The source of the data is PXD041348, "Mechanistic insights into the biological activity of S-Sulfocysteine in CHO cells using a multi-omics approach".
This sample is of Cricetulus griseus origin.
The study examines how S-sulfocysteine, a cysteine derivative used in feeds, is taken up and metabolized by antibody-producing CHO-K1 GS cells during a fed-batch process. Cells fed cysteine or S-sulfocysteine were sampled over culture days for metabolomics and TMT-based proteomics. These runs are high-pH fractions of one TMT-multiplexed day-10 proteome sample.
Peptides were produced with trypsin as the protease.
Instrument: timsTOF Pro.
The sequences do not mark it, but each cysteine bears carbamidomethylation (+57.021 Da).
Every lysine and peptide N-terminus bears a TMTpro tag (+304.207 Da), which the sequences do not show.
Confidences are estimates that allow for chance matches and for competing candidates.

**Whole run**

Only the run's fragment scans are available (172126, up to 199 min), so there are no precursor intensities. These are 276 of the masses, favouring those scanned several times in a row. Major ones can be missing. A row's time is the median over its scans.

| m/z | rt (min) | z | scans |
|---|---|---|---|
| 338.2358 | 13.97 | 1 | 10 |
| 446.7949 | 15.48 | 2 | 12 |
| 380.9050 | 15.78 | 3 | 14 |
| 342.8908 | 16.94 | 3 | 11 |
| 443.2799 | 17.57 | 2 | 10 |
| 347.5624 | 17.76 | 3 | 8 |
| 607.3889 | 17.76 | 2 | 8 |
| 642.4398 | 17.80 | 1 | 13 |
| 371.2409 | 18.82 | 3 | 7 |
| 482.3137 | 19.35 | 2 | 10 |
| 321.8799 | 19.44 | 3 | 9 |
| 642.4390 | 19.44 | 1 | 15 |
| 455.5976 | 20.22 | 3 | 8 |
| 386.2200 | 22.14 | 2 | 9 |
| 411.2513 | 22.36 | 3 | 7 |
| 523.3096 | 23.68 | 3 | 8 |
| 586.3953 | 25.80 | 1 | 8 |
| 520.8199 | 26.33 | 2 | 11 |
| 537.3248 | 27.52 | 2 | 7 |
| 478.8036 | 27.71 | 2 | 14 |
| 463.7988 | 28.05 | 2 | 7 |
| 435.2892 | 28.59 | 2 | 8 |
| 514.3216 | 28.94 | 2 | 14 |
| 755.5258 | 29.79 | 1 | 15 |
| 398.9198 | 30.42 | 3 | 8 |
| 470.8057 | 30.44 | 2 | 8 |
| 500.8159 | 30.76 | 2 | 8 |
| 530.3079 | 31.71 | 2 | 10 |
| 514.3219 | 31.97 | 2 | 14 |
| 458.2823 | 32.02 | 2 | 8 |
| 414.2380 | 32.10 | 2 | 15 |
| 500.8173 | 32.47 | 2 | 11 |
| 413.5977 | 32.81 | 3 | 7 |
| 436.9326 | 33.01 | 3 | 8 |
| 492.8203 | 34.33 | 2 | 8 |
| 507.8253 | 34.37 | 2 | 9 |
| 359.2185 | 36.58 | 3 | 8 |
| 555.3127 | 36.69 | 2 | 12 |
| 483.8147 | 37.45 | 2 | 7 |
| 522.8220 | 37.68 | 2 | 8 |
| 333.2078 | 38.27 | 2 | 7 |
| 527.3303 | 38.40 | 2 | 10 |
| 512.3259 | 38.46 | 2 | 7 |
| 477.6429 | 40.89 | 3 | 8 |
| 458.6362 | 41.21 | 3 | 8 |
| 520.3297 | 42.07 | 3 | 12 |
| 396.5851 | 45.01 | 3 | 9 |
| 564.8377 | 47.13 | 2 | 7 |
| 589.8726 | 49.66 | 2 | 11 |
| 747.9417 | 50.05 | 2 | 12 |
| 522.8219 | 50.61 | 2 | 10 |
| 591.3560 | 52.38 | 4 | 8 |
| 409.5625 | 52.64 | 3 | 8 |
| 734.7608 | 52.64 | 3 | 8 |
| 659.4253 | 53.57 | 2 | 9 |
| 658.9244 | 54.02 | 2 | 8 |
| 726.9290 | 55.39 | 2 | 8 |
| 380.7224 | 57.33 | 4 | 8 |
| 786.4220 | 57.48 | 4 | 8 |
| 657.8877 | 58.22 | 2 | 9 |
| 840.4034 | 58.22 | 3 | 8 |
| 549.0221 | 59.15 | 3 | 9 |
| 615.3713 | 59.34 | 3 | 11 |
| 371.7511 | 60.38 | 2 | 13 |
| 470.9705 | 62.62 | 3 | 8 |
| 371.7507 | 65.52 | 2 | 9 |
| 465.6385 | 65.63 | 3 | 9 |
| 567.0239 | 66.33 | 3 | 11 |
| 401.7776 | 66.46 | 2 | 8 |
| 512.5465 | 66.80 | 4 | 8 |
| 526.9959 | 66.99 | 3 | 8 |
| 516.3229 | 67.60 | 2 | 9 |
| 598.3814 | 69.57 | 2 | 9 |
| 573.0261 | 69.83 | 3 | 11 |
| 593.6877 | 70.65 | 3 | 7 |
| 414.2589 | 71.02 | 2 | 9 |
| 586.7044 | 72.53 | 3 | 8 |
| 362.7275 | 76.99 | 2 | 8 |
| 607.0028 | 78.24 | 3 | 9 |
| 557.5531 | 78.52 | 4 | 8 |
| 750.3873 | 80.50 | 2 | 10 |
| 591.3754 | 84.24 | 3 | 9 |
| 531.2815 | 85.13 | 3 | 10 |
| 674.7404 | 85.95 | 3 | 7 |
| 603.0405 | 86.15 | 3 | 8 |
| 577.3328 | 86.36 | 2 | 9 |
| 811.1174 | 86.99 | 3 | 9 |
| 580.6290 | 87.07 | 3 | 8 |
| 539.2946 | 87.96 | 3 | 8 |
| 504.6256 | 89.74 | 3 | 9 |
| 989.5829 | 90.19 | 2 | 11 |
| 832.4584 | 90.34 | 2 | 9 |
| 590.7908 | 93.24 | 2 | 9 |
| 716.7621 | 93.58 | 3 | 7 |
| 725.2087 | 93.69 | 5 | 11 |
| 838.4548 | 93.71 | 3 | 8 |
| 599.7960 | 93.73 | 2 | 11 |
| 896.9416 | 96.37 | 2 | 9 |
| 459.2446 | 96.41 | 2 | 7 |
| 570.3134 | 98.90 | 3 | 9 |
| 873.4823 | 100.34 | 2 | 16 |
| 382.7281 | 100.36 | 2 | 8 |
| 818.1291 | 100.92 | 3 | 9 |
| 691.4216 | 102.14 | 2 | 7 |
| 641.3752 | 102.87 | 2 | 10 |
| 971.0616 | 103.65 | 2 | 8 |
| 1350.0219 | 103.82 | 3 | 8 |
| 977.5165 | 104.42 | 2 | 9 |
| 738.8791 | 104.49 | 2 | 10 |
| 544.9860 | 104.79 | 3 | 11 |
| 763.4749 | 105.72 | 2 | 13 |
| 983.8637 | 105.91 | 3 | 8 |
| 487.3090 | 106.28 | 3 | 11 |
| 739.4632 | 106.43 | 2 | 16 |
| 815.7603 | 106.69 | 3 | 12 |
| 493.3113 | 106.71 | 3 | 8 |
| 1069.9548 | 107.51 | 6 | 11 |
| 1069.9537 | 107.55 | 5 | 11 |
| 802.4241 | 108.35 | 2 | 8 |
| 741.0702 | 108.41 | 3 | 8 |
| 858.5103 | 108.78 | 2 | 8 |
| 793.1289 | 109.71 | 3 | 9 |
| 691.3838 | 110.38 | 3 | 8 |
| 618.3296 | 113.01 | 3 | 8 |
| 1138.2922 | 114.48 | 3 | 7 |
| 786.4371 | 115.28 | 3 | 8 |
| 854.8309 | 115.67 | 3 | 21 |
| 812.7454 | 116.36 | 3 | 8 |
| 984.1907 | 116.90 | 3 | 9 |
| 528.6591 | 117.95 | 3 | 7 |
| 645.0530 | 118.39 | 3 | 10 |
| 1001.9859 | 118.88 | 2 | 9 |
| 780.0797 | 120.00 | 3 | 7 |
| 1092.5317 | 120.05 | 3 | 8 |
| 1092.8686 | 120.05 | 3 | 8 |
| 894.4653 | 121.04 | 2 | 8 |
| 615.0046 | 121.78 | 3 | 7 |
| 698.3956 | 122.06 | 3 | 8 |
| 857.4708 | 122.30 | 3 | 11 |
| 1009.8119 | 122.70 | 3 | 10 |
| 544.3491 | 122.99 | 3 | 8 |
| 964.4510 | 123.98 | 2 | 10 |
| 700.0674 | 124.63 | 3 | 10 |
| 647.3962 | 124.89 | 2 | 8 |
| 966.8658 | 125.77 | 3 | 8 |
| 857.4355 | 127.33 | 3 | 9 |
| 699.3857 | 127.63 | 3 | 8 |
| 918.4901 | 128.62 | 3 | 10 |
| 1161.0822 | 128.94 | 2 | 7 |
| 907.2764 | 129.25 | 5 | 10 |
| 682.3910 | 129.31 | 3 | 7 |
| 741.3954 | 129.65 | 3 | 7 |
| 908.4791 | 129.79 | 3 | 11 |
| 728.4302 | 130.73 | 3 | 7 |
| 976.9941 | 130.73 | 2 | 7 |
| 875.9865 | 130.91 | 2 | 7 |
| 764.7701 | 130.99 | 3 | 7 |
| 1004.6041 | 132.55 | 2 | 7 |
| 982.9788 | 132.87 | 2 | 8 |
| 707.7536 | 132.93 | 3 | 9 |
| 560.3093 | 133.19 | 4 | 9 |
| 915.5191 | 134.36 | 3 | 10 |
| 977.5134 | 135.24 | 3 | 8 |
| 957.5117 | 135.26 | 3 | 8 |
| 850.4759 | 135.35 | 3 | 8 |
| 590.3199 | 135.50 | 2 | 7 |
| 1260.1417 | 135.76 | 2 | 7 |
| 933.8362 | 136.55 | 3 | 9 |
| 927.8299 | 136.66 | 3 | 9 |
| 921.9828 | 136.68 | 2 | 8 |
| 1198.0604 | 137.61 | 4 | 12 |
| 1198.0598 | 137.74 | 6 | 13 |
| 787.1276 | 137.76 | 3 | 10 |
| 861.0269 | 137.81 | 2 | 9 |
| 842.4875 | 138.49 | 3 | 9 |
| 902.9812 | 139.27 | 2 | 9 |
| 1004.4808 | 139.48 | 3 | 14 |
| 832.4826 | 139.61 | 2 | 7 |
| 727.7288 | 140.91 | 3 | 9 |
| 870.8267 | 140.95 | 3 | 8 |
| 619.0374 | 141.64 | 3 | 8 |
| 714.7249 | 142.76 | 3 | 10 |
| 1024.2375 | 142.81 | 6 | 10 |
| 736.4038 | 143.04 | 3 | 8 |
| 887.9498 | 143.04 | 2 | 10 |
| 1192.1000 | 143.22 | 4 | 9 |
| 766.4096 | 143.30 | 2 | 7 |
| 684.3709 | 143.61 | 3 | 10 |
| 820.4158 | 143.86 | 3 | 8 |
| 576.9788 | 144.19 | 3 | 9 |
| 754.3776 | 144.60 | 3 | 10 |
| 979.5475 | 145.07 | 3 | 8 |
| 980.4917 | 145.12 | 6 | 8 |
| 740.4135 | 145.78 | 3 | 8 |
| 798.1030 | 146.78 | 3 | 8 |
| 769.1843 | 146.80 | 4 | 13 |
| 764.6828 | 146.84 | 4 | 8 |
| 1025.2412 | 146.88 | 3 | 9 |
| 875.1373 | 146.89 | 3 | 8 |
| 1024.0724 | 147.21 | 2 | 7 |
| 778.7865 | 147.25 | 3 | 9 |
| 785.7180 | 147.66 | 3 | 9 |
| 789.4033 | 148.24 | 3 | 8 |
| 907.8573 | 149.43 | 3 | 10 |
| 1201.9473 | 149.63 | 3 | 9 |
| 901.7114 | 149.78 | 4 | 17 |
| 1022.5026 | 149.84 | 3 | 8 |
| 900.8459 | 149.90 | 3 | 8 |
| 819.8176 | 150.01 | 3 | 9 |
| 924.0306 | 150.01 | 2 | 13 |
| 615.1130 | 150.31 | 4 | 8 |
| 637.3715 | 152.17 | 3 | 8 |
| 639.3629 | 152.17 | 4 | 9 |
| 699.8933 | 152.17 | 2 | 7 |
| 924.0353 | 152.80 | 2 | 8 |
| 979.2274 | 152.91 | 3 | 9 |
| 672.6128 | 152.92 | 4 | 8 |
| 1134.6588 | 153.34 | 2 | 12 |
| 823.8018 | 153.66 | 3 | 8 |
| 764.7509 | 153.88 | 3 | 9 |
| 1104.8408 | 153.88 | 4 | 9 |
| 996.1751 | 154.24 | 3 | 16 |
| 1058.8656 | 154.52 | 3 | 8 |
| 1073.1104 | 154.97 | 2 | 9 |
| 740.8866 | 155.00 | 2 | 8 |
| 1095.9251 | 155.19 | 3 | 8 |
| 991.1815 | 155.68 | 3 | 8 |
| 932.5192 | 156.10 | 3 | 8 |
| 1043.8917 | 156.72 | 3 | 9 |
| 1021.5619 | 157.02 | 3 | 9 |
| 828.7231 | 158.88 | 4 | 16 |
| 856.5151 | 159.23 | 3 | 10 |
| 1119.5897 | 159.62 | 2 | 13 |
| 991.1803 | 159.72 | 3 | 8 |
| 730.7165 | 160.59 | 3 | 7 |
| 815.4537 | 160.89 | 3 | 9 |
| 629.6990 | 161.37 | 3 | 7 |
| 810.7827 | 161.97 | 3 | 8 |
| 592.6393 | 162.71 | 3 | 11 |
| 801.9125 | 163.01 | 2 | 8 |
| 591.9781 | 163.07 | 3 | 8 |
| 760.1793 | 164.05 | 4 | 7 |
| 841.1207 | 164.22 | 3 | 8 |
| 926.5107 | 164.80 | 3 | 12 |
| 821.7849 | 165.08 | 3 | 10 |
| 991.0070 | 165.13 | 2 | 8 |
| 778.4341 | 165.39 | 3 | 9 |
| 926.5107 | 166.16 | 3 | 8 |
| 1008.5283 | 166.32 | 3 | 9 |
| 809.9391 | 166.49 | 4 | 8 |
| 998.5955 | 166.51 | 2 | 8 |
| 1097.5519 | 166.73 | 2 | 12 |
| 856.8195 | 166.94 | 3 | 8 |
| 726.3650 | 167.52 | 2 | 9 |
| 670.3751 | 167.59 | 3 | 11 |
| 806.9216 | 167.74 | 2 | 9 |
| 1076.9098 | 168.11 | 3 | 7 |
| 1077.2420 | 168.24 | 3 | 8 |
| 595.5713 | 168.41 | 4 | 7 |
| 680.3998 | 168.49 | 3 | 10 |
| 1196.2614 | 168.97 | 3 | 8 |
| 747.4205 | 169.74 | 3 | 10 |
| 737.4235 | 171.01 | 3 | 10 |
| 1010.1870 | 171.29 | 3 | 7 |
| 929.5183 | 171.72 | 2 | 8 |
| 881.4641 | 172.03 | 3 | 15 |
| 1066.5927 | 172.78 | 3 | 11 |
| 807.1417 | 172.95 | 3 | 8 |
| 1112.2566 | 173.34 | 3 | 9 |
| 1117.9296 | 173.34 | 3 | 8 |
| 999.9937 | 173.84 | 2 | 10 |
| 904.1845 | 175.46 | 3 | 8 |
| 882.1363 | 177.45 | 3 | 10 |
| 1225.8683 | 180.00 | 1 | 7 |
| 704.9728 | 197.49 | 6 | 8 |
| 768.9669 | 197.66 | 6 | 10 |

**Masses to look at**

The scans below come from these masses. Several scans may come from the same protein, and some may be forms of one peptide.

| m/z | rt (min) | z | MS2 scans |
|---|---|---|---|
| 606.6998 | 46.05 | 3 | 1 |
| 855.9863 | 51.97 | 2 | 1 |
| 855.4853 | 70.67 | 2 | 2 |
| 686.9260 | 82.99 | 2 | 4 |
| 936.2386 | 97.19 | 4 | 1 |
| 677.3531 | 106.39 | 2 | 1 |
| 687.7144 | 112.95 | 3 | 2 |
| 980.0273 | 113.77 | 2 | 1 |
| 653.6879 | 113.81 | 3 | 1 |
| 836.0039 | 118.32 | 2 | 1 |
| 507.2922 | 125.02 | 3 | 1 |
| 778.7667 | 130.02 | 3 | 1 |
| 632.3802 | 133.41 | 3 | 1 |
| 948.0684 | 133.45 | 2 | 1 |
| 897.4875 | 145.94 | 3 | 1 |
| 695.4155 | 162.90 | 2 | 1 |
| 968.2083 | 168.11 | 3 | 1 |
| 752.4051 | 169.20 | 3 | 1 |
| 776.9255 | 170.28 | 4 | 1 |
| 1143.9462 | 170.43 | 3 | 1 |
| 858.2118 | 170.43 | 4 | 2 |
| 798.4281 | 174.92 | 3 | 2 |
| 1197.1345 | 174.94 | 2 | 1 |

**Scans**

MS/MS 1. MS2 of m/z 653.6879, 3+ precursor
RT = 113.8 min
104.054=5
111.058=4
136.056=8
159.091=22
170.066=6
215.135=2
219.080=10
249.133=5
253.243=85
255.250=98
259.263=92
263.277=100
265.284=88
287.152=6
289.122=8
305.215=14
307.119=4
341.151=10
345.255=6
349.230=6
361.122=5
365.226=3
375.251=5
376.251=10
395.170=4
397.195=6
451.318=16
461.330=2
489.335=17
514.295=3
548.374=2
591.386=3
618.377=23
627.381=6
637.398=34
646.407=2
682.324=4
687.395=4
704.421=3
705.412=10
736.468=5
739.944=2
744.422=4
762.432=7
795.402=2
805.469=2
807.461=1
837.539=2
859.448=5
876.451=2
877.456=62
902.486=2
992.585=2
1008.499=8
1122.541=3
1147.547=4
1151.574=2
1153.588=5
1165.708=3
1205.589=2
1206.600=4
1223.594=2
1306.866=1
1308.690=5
Explained peaks: M immonium = 104.054; W immonium = 159.091; intact tag = 305.215; b(1) = 376.251; y(1) = 451.318; b(2) = 489.335; b(3) = 618.377; y(2) = 637.398; b(4)-H2O = 687.395; b(4) = 705.412; y(3) = 736.468; b(5)-H2O = 744.422; b(5) = 762.432; b(6)-H2O = 859.448; b(6) = 877.456; b(7) = 1008.499; b(8) = 1122.541; b(9)-H2O = 1205.589; b(9) = 1223.594
Peptide: ALESGDMNTVWK
Est. probability: 0.99
From: Ras GTPase-activating-like protein IQGAP1 (Iqgap1, A0A8C2MPD4)

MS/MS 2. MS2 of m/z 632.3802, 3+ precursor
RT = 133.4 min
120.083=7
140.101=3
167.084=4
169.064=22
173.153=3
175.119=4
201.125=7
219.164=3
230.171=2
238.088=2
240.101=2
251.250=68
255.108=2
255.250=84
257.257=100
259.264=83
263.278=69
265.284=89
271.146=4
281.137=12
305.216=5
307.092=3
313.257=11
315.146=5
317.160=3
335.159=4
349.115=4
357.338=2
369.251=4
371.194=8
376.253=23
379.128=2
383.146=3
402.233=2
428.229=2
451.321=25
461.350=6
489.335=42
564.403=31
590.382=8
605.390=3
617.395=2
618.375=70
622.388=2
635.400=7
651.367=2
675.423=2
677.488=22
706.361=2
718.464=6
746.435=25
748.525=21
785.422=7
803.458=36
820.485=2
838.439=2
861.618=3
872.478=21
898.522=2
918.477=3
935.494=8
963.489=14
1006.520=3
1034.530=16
Explained peaks: intact tag = 305.216; internal-ALAL = 369.251; internal-LEQ = 371.194; b(1) = 376.253; y(1) = 451.321; b(2) = 489.335; y(2) = 564.403; a(3) = 590.382; b(3) = 618.375; y(3) = 677.488; b(4) = 746.435; y(4) = 748.525; b(5) = 803.458; y(5) = 861.618; a(6) = 935.494; b(6) = 963.489; b(7) = 1034.530
Peptide: ALEQGCALALLK
Est. probability: 0.99
From: Ras GTPase-activating-like protein IQGAP1 (Iqgap1, A0A8C2MPD4)

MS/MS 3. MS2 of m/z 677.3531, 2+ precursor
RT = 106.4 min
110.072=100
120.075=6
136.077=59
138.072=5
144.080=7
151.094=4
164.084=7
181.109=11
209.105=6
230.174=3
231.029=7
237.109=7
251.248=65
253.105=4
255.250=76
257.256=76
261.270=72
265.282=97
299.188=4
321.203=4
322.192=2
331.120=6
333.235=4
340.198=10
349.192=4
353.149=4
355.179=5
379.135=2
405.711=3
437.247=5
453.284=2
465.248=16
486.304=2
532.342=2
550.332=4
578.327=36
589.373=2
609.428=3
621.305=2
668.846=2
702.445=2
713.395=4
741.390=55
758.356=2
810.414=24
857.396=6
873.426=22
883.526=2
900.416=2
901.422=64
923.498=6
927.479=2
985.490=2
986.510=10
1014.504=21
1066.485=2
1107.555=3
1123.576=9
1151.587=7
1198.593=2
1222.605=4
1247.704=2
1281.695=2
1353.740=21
Explained peaks: H immonium = 110.072; Y immonium = 136.077; y(3) = 340.198; a(1) = 437.247; y(4) = 453.284; b(1) = 465.248; a(2) = 550.332; b(2) = 578.327; prec-NH3++ = 668.846; a(3) = 713.395; b(3) = 741.390; a(4) = 873.426; b(4) = 901.422; a(5) = 986.510; b(5) = 1014.504; a(6) = 1123.576; b(6) = 1151.587; b(7) = 1222.605
Peptide: CIYCIHAL
Est. probability: 0.99
From: Ras GTPase-activating-like protein IQGAP1 (Iqgap1, A0A8C2MPD4)

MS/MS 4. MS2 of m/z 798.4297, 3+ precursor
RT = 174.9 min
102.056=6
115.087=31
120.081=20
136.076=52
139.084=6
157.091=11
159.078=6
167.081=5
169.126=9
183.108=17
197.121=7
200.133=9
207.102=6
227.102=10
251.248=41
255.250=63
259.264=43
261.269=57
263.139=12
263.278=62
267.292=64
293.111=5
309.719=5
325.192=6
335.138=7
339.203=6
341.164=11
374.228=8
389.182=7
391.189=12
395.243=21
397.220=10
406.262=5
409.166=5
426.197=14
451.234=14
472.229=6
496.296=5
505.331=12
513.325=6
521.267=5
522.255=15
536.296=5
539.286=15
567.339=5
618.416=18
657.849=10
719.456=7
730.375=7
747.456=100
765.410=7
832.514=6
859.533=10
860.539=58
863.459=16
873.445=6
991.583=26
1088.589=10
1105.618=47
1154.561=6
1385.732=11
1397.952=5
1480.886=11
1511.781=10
Explained peaks: E immonium = 102.056; F immonium = 120.081; Y immonium = 136.076; y(2) = 263.139; internal-QLP = 339.203; b(1) = 406.262; y(3) = 426.197; b(2) = 505.331; internal-PEAQL = 539.286; b(3) = 618.416; b(4) = 747.456; b(5) = 860.539; y(7) = 863.459; b(6) = 991.583; b(7)-NH3 = 1088.589; b(7) = 1105.618; b(10)-NH3 = 1385.732
Peptide: TVLELMNPEAQLPQVYPF
Est. probability: 0.99
From: Ras GTPase-activating-like protein IQGAP1 (Iqgap1, A0A8C2MPD4)

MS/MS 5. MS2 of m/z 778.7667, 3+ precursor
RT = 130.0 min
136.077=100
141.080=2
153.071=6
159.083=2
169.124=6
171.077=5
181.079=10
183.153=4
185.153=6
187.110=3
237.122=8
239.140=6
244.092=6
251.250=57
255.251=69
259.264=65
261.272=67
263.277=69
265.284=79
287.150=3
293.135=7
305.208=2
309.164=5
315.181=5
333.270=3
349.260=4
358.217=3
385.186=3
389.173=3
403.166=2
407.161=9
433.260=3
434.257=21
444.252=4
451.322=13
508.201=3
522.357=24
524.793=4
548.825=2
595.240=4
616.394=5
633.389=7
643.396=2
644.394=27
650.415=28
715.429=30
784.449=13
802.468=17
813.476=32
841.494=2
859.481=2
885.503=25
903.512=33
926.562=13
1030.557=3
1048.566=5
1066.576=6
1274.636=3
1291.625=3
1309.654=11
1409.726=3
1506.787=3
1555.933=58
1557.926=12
Explained peaks: Y immonium = 136.077; b(1) = 434.257; y(1) = 451.322; internal-TYQD = 508.201; y(2) = 522.357; a(3) = 616.394; y(3)-NH3 = 633.389; b(3) = 644.394; y(3) = 650.415; b(4) = 715.429; b(5)-H2O = 784.449; b(5) = 802.468; y(4) = 813.476; b(6)-H2O = 885.503; b(6) = 903.512; y(5) = 926.562; b(7)-H2O = 1048.566; b(7) = 1066.576; b(9) = 1309.654
Peptide: EPLASTYQDVLYQAK
Est. probability: 0.99
From: Ras GTPase-activating-like protein IQGAP1 (Iqgap1, A0A8C2MPD4)

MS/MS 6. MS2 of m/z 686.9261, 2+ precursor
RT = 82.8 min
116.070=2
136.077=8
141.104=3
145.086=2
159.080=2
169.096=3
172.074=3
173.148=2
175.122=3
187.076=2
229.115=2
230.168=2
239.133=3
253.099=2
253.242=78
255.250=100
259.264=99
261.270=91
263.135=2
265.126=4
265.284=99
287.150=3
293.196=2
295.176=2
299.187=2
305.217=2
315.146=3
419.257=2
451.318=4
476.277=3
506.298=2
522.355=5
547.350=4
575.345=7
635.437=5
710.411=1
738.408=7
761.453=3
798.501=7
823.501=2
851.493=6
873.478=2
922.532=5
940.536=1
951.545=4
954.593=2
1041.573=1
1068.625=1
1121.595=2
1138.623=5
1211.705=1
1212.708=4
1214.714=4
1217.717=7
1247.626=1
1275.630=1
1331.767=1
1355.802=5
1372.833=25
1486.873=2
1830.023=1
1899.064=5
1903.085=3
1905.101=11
Explained peaks: Y immonium = 136.077; b(1) = 419.257; y(1) = 451.318; b(2) = 476.277; y(2) = 522.355; a(3) = 547.350; b(3) = 575.345; y(3) = 635.437; a(4) = 710.411; b(4) = 738.408; y(4) = 798.501; a(5) = 823.501; b(5) = 851.493; b(6) = 922.532; y(6) = 954.593; prec = 1372.833
Peptide: NGVYLAK
Est. probability: 0.90
From: Ras GTPase-activating-like protein IQGAP1 (Iqgap1, A0A8C2MPD4)

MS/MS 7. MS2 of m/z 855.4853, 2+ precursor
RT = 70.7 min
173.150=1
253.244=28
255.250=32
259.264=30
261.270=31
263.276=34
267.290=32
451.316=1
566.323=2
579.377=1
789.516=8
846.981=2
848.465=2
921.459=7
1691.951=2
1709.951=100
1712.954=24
Explained peaks: y(1) = 451.316; y(2) = 579.377; y(4) = 789.516; prec-NH3++ = 846.981; b(6) = 921.459
Peptide: QSGQTDPLQK
Est. probability: 0.90
From: Ras GTPase-activating-like protein IQGAP1 (Iqgap1, A0A8C2MPD4)

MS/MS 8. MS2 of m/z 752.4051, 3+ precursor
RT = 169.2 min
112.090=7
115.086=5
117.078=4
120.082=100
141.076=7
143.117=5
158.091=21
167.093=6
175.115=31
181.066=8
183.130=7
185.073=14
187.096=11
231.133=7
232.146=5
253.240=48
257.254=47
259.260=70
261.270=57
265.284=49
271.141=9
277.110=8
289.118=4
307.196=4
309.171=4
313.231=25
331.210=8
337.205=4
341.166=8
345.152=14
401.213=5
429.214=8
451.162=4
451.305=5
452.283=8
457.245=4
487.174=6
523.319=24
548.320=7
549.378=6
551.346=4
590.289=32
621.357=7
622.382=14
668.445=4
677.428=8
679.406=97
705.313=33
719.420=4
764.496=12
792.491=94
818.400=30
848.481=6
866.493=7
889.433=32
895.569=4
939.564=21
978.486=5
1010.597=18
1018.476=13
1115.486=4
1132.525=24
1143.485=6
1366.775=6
Explained peaks: F immonium = 120.082; y(1)-NH3 = 158.091; y(3) = 331.210; y(4)-NH3 = 429.214; b(1) = 452.283; b(2) = 523.319; y(6) = 590.289; b(3) = 622.382; b(4) = 679.406; y(7) = 705.313; a(5) = 764.496; b(5) = 792.491; y(8) = 818.400; y(9) = 889.433; b(6) = 939.564; b(7) = 1010.597; y(10) = 1018.476; y(11)-NH3 = 1115.486; y(11) = 1132.525; b(10) = 1366.775
Peptide: FAVGIFAINEAIDSGDVGR
Est. probability: 0.99
From: Ras GTPase-activating-like protein IQGAP1 (Iqgap1, A0A8C2MPD4)

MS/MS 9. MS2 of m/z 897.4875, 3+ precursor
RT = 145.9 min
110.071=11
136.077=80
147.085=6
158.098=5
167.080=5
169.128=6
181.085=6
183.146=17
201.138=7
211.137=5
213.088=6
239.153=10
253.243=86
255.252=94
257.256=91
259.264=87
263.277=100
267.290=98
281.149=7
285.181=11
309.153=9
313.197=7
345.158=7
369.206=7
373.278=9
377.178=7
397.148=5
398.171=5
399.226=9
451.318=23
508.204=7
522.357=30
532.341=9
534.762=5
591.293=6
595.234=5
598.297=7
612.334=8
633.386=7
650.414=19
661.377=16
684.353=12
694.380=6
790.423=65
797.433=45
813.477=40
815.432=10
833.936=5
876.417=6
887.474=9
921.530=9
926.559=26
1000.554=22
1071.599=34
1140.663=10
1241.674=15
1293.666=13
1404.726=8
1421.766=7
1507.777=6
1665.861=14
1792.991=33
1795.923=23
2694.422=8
Compared with scan 5, this peptide measures about 356.16 Da heavier. Shared peaks include that scan's y(1), y(2), y(3), y(4) and y(5). Moved by the same mass: that scan's b(1) to 790.423 (b(4) here), b(3) to 1000.554 (b(6) here), b(4) to 1071.599 (b(7) here).
Explained peaks: Y immonium = 136.077; y(1) = 451.318; internal-TYQD = 508.204; y(2) = 522.357; b(2) = 532.341; a(3) = 633.386; y(3) = 650.414; b(3) = 661.377; b(4) = 790.423; y(4) = 813.477; b(5) = 887.474; y(5) = 926.559; b(6) = 1000.554; b(7) = 1071.599; y(7) = 1140.663; b(9)-H2O = 1241.674; b(10)-H2O = 1404.726
Peptide: NLEEPLASTYQDVLYQAK
Est. probability: 0.99
From: Ras GTPase-activating-like protein IQGAP1 (Iqgap1, A0A8C2MPD4)

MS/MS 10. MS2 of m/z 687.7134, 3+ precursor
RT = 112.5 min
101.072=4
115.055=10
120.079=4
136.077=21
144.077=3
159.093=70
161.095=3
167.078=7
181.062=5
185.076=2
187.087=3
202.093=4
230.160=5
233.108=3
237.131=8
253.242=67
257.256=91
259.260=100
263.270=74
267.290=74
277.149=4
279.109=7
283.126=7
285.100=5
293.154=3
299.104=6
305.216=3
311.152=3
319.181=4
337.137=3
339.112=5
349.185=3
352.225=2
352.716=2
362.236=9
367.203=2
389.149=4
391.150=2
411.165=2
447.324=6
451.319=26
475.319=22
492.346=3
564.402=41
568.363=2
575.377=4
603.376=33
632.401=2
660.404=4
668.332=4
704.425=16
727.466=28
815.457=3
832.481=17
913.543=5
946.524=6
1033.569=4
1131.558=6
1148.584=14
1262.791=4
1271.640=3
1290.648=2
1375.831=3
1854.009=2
Explained peaks: Q immonium = 101.072; Y immonium = 136.077; W immonium = 159.093; intact tag = 305.216; b(1) = 362.236; a(2) = 447.324; y(1) = 451.319; b(2) = 475.319; y(2) = 564.402; a(3) = 575.377; b(3) = 603.376; b(4) = 704.425; y(3) = 727.466; b(5)-NH3 = 815.457; b(5) = 832.481; y(4) = 913.543; b(6) = 946.524; b(8)-NH3 = 1131.558; b(8) = 1148.584
Peptide: GLQTQNSDWYLK
Est. probability: 0.99
From: Ras GTPase-activating-like protein IQGAP1 (Iqgap1, A0A8C2MPD4)

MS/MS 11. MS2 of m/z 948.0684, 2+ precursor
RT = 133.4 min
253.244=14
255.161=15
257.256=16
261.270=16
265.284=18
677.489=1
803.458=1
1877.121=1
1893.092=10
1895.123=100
Explained peaks: y(3) = 677.489; b(5) = 803.458; prec = 1895.123
Peptide: ALEQGCALALLK
Est. probability: 0.60
From: Ras GTPase-activating-like protein IQGAP1 (Iqgap1, A0A8C2MPD4), if the peptide is right

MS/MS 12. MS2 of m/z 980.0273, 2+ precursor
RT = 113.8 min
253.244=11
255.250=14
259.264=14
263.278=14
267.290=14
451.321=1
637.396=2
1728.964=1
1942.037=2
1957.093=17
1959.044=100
Explained peaks: y(1) = 451.321; y(2) = 637.396; prec = 1959.044
Peptide: ALESGDMNTVWK
Est. probability: 0.60
From: Ras GTPase-activating-like protein IQGAP1 (Iqgap1, A0A8C2MPD4), if the peptide is right

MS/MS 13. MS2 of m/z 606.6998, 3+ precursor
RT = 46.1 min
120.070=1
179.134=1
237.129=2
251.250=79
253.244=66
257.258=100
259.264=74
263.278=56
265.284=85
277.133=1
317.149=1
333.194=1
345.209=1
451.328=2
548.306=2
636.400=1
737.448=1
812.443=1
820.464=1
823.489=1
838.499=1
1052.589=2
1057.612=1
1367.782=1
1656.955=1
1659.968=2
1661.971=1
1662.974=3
Explained peaks: y(1) = 451.328; b(2) = 548.306; y(3) = 636.400; y(4) = 737.448; y(5) = 838.499; b(7) = 1367.782
Peptide: QDKTTNAK
Est. probability: 0.90
From: Ras GTPase-activating-like protein IQGAP1 (Iqgap1, A0A8C2MPD4)

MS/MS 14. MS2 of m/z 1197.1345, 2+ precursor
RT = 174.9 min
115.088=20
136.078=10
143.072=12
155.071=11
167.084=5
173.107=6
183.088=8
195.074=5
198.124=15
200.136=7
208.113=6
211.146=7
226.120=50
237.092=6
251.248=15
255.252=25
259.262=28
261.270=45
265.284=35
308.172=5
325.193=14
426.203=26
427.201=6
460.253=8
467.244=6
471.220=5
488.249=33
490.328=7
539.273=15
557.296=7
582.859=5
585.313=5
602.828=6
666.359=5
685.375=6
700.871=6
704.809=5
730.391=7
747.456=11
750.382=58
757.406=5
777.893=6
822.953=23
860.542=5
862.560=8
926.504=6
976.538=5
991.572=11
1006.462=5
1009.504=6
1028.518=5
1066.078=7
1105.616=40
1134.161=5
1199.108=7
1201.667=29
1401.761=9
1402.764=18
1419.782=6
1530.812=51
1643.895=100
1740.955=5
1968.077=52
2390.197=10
Same neutral mass as scan 4, in a different charge state and at about the same time. The peaks in common include scan 4's b(4), b(5), b(6), b(7) and y(3).
Explained peaks: Y immonium = 136.078; y(3) = 426.203; internal-PQVY = 488.249; b(4) = 747.456; y(6) = 750.382; b(5) = 860.542; b(6) = 991.572; b(7) = 1105.616; b(10) = 1402.764; b(11) = 1530.812; b(12) = 1643.895; b(13) = 1740.955; b(15) = 1968.077
Peptide: TVLELMNPEAQLPQVYPF
Est. probability: 0.99
From: Ras GTPase-activating-like protein IQGAP1 (Iqgap1, A0A8C2MPD4)

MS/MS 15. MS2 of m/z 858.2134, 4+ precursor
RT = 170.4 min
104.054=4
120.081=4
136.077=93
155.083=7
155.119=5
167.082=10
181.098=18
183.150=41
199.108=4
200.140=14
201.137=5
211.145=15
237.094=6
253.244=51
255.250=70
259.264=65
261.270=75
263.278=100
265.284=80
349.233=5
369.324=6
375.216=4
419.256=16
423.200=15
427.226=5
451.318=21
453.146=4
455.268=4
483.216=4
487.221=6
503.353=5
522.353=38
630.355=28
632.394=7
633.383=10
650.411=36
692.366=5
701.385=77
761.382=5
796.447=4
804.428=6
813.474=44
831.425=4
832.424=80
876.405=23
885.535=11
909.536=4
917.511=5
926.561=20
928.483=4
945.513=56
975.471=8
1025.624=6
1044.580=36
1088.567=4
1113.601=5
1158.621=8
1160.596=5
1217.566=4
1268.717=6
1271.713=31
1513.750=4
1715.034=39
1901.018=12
Compared with scan 9, this peptide measures about 739.38 Da heavier. Shared peaks include that scan's y(1), y(2), y(3), y(4) and y(5). Moved by the same mass: scan 9's b(2) to 1271.713 (b(9) here).
Explained peaks: M immonium = 104.054; Y immonium = 136.077; internal-PL-CO = 183.150; internal-PL = 211.145; b(1) = 419.256; y(1) = 451.318; y(5)-NH3++ = 455.268; y(2) = 522.353; b(3) = 630.355; y(3)-NH3 = 633.383; y(3) = 650.411; b(4) = 701.385; y(4)-NH3 = 796.447; a(5) = 804.428; y(4) = 813.474; b(5) = 832.424; y(5)-NH3 = 909.536; a(6) = 917.511; y(5) = 926.561; b(6)-NH3 = 928.483; b(6) = 945.513; y(6) = 1025.624; b(7) = 1044.580; b(8) = 1158.621; y(8) = 1268.717; b(9) = 1271.713; y(14) = 1901.018
Peptide: NPNAMLVNLEEPLASTYQDVLYQAK
Est. probability: 0.99
From: Ras GTPase-activating-like protein IQGAP1 (Iqgap1, A0A8C2MPD4)

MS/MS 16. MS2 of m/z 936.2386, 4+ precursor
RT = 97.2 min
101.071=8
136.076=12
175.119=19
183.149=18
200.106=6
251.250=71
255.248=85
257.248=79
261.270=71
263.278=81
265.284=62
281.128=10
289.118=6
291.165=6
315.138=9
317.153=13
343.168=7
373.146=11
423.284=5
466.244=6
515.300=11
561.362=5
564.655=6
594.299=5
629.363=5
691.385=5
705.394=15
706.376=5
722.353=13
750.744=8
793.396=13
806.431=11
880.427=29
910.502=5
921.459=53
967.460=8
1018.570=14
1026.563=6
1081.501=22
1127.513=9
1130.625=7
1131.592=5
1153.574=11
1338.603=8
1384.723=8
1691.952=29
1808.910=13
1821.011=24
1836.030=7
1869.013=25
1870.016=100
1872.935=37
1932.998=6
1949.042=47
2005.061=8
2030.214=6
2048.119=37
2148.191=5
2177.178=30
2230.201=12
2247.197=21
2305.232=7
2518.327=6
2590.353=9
Explained peaks: Q immonium = 101.071; Y immonium = 136.076; y(1) = 175.119; y(3) = 466.244; y(4) = 594.299; b(4) = 705.394; y(5) = 722.353; y(6) = 793.396; b(5) = 806.431; y(7) = 880.427; b(6) = 921.459; y(8) = 967.460; y(9) = 1081.501; b(8) = 1131.592; y(12) = 1338.603; b(10) = 1691.952; b(11) = 1821.011; b(12)-NH3 = 1932.998; b(14) = 2177.178; b(15)-H2O = 2230.201; b(16) = 2305.232; b(19) = 2590.353
Peptide: QSGQTDPLQKEEVQAGVDAANSSAQQYQR
Est. probability: 0.90
From: Ras GTPase-activating-like protein IQGAP1 (Iqgap1, A0A8C2MPD4)

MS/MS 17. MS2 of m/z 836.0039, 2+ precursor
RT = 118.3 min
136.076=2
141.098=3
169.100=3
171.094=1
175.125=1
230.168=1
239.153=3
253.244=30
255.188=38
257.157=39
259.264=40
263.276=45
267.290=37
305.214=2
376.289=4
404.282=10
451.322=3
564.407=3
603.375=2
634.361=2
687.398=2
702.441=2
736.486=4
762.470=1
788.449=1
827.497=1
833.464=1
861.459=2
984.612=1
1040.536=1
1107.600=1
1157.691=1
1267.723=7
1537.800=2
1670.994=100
Explained peaks: intact tag = 305.214; a(1) = 376.289; b(1) = 404.282; y(1) = 451.322; y(2) = 564.407; y(9)++ = 634.361; b(4) = 687.398; y(4) = 736.486; b(5) = 788.449; prec-NH3++ = 827.497; y(6) = 984.612; b(8) = 1107.600; y(9) = 1267.723; prec = 1670.994
Peptide: VPADTFTALK
Est. probability: 0.90
From: Ras GTPase-activating-like protein IQGAP1 (Iqgap1, A0A8C2MPD4)

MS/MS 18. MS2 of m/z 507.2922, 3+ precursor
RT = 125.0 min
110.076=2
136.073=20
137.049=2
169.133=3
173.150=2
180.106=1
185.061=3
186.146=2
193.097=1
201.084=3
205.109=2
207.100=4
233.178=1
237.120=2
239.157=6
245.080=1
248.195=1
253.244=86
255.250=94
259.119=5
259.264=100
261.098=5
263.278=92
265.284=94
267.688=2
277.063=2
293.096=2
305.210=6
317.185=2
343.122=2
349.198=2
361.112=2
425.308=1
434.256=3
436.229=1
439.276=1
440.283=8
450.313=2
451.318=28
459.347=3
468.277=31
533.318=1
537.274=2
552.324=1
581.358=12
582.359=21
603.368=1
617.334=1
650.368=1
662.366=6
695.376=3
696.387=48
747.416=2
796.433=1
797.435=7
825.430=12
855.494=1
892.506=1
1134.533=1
Explained peaks: Y immonium = 136.073; a(1) = 440.283; y(1) = 451.318; b(1) = 468.277; b(2) = 581.358; y(2) = 582.359; b(3) = 696.387; a(4) = 797.435; b(4) = 825.430
Peptide: YLDELMK
Est. probability: 0.99
From: Ras GTPase-activating-like protein IQGAP1 (Iqgap1, A0A8C2MPD4)

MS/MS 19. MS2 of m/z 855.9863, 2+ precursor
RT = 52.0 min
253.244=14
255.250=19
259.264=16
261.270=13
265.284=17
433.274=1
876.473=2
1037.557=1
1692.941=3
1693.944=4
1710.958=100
Explained peaks: b(1) = 433.274; b(5) = 876.473; y(6) = 1037.557; prec = 1710.958
Peptide: QLQSDQQQK
Est. probability: 0.90
From: Ras GTPase-activating-like protein IQGAP1 (Iqgap1, A0A8C2MPD4)

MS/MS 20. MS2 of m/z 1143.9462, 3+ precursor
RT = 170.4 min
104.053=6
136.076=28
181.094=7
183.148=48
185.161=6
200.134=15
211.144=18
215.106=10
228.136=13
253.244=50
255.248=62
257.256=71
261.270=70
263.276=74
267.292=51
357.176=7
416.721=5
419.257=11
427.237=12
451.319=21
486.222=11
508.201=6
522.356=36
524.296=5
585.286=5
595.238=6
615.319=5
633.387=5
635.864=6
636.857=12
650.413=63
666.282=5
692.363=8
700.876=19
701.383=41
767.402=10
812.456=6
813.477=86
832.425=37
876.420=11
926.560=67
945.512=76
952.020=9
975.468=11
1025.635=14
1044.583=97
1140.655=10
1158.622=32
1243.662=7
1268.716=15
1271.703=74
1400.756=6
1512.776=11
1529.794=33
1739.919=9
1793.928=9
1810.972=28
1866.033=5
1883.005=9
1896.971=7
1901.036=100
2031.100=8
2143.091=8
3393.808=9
The same neutral mass as scan 15, at another charge and at about the same time. Shared peaks include scan 15's y(1), y(2), y(3), y(4), y(5), y(6), y(8) and y(14).
Explained peaks: M immonium = 104.053; Y immonium = 136.076; internal-PL-CO = 183.148; internal-PL = 211.144; internal-NL = 228.136; internal-NLE = 357.176; b(1) = 419.257; y(1) = 451.319; internal-NLEE = 486.222; internal-TYQD = 508.201; y(2) = 522.356; y(3)-NH3 = 633.387; y(3) = 650.413; b(4) = 701.383; y(4) = 813.477; b(5) = 832.425; y(5) = 926.560; b(6) = 945.512; y(6) = 1025.635; b(7) = 1044.583; y(7) = 1140.655; b(8) = 1158.622; y(8) = 1268.716; b(9) = 1271.703; b(10) = 1400.756; b(11)-NH3 = 1512.776; b(11) = 1529.794; b(13) = 1739.919; b(14)-NH3 = 1793.928; b(14) = 1810.972; y(14)-H2O = 1883.005; y(14) = 1901.036
Peptide: NPNAMLVNLEEPLASTYQDVLYQAK
Est. probability: 0.99
From: Ras GTPase-activating-like protein IQGAP1 (Iqgap1, A0A8C2MPD4)

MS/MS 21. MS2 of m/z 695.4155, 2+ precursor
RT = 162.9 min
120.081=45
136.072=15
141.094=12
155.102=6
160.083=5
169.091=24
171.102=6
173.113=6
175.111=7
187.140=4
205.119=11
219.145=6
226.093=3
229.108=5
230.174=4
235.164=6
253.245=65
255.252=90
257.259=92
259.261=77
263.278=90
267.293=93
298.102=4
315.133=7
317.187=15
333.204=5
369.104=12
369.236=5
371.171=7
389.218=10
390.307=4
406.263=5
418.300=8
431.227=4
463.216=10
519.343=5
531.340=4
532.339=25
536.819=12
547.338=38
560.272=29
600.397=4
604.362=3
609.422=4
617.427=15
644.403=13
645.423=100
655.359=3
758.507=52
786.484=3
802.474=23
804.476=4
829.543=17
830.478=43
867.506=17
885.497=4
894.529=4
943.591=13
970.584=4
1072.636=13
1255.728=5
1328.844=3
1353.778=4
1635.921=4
Explained peaks: y(2) = 205.119; a(1) = 390.307; b(1) = 418.300; b(3) = 532.339; a(4) = 617.427; b(4) = 645.423; b(5) = 758.507; b(6) = 829.543; b(7) = 943.591; b(8) = 1072.636; b(10)-NH3 = 1255.728
Peptide: IGGILANELSV
Est. probability: 0.99
From: Ras GTPase-activating-like protein IQGAP1 (Iqgap1, A0A8C2MPD4)

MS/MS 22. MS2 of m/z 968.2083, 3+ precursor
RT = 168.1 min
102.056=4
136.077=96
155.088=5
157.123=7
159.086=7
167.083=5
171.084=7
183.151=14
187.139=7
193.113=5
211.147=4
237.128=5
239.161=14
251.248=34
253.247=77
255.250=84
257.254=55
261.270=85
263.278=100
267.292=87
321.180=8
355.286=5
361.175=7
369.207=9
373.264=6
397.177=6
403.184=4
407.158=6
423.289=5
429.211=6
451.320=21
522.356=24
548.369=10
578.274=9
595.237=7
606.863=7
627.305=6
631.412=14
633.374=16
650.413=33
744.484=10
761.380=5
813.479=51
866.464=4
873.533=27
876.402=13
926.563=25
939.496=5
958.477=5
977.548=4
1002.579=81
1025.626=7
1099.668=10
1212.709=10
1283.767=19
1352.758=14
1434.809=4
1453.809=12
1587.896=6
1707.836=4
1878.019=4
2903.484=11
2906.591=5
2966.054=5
Relative to scan 9, this peptide measures about 212.16 Da heavier. Recurring here: that scan's y(1), y(2), y(3), y(4) and y(5). Moved by the same mass: scan 9's b(3) to 873.533 (b(5) here), b(4) to 1002.579 (b(6) here), b(6) to 1212.709 (b(8) here), b(7) to 1283.767 (b(9) here).
Explained peaks: E immonium = 102.056; Y immonium = 136.077; internal-YQD = 407.158; y(1) = 451.320; y(2) = 522.356; b(3) = 631.412; y(3) = 650.413; b(4) = 744.484; y(4) = 813.479; b(5) = 873.533; y(5) = 926.563; b(6) = 1002.579; y(6) = 1025.626; b(8) = 1212.709; b(9) = 1283.767; b(10)-H2O = 1352.758; b(11)-H2O = 1453.809; b(14) = 1878.019
Peptide: LVNLEEPLASTYQDVLYQAK
Est. probability: 0.99
From: Ras GTPase-activating-like protein IQGAP1 (Iqgap1, A0A8C2MPD4)

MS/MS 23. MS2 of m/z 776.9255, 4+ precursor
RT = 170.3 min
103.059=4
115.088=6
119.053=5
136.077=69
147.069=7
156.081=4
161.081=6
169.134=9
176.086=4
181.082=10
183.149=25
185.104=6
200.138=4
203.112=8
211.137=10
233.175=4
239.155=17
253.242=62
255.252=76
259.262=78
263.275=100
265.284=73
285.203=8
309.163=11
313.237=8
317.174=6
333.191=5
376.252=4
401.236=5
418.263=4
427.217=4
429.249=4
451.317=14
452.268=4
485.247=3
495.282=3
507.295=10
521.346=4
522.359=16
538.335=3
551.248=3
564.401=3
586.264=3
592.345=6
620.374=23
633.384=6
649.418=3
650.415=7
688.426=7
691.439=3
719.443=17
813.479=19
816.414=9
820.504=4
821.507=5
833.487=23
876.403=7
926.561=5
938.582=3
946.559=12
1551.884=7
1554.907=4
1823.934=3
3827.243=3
Against scan 22, this peptide measures about 202.07 Da heavier. The peaks in common include scan 22's y(1), y(2), y(3), y(4) and y(5). Shifted by that mass: scan 22's b(3) to 833.487 (b(5) here), b(4) to 946.559 (b(6) here).
Explained peaks: Y immonium = 136.077; b(1) = 376.252; y(1) = 451.317; b(2) = 507.295; y(2) = 522.359; b(3) = 620.374; y(3)-NH3 = 633.384; y(3) = 650.415; b(4) = 719.443; y(4) = 813.479; b(5) = 833.487; y(5) = 926.561; b(6) = 946.559
Peptide: AMLVNLEEPLASTYQDVLYQAK
Est. probability: 0.99
From: Ras GTPase-activating-like protein IQGAP1 (Iqgap1, A0A8C2MPD4)

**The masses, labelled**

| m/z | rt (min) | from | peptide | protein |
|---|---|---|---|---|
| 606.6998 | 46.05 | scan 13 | QDKTTNAK | Iqgap1 |
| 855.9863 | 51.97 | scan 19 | QLQSDQQQK | Iqgap1 |
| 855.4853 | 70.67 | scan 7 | QSGQTDPLQK | Iqgap1 |
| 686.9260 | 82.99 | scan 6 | NGVYLAK | Iqgap1 |
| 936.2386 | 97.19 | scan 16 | QSGQTDPLQKEEVQAGVDAANSSAQQYQR | Iqgap1 |
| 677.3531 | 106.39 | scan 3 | CIYCIHAL | Iqgap1 |
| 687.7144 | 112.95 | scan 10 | GLQTQNSDWYLK | Iqgap1 |
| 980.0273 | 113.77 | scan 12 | ALESGDMNTVWK (uncertain) | Iqgap1, if the peptide is right |
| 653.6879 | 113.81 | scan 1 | ALESGDMNTVWK | Iqgap1 |
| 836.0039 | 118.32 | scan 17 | VPADTFTALK | Iqgap1 |
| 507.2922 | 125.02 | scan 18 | YLDELMK | Iqgap1 |
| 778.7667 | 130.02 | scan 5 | EPLASTYQDVLYQAK | Iqgap1 |
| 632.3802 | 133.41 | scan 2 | ALEQGCALALLK | Iqgap1 |
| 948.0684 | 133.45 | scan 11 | ALEQGCALALLK (uncertain) | Iqgap1, if the peptide is right |
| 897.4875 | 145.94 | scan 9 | NLEEPLASTYQDVLYQAK | Iqgap1 |
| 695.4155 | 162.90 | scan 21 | IGGILANELSV | Iqgap1 |
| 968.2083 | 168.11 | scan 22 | LVNLEEPLASTYQDVLYQAK | Iqgap1 |
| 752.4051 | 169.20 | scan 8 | FAVGIFAINEAIDSGDVGR | Iqgap1 |
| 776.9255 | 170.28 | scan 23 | AMLVNLEEPLASTYQDVLYQAK | Iqgap1 |
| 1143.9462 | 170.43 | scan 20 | NPNAMLVNLEEPLASTYQDVLYQAK | Iqgap1 |
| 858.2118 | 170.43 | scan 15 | NPNAMLVNLEEPLASTYQDVLYQAK | Iqgap1 |
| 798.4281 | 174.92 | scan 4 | TVLELMNPEAQLPQVYPF | Iqgap1 |
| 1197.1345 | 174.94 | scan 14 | TVLELMNPEAQLPQVYPF | Iqgap1 |

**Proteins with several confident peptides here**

- Scans 1, 2, 3, 4, 5, 6, 7, 8, 9, 10, 13, 14, 15, 16, 17, 18, 19, 20, 21, 22 and 23: 19 peptides of Ras GTPase-activating-like protein IQGAP1 (Iqgap1, A0A8C2MPD4). These scans cover residues 74-80, 148-155, 202-212, 232-274, 315-326, 337-357, 359-387, 407-424, 466-477, 497-503 and 623-641 of its 1657 residues. Scans 11 and 12 may belong here too.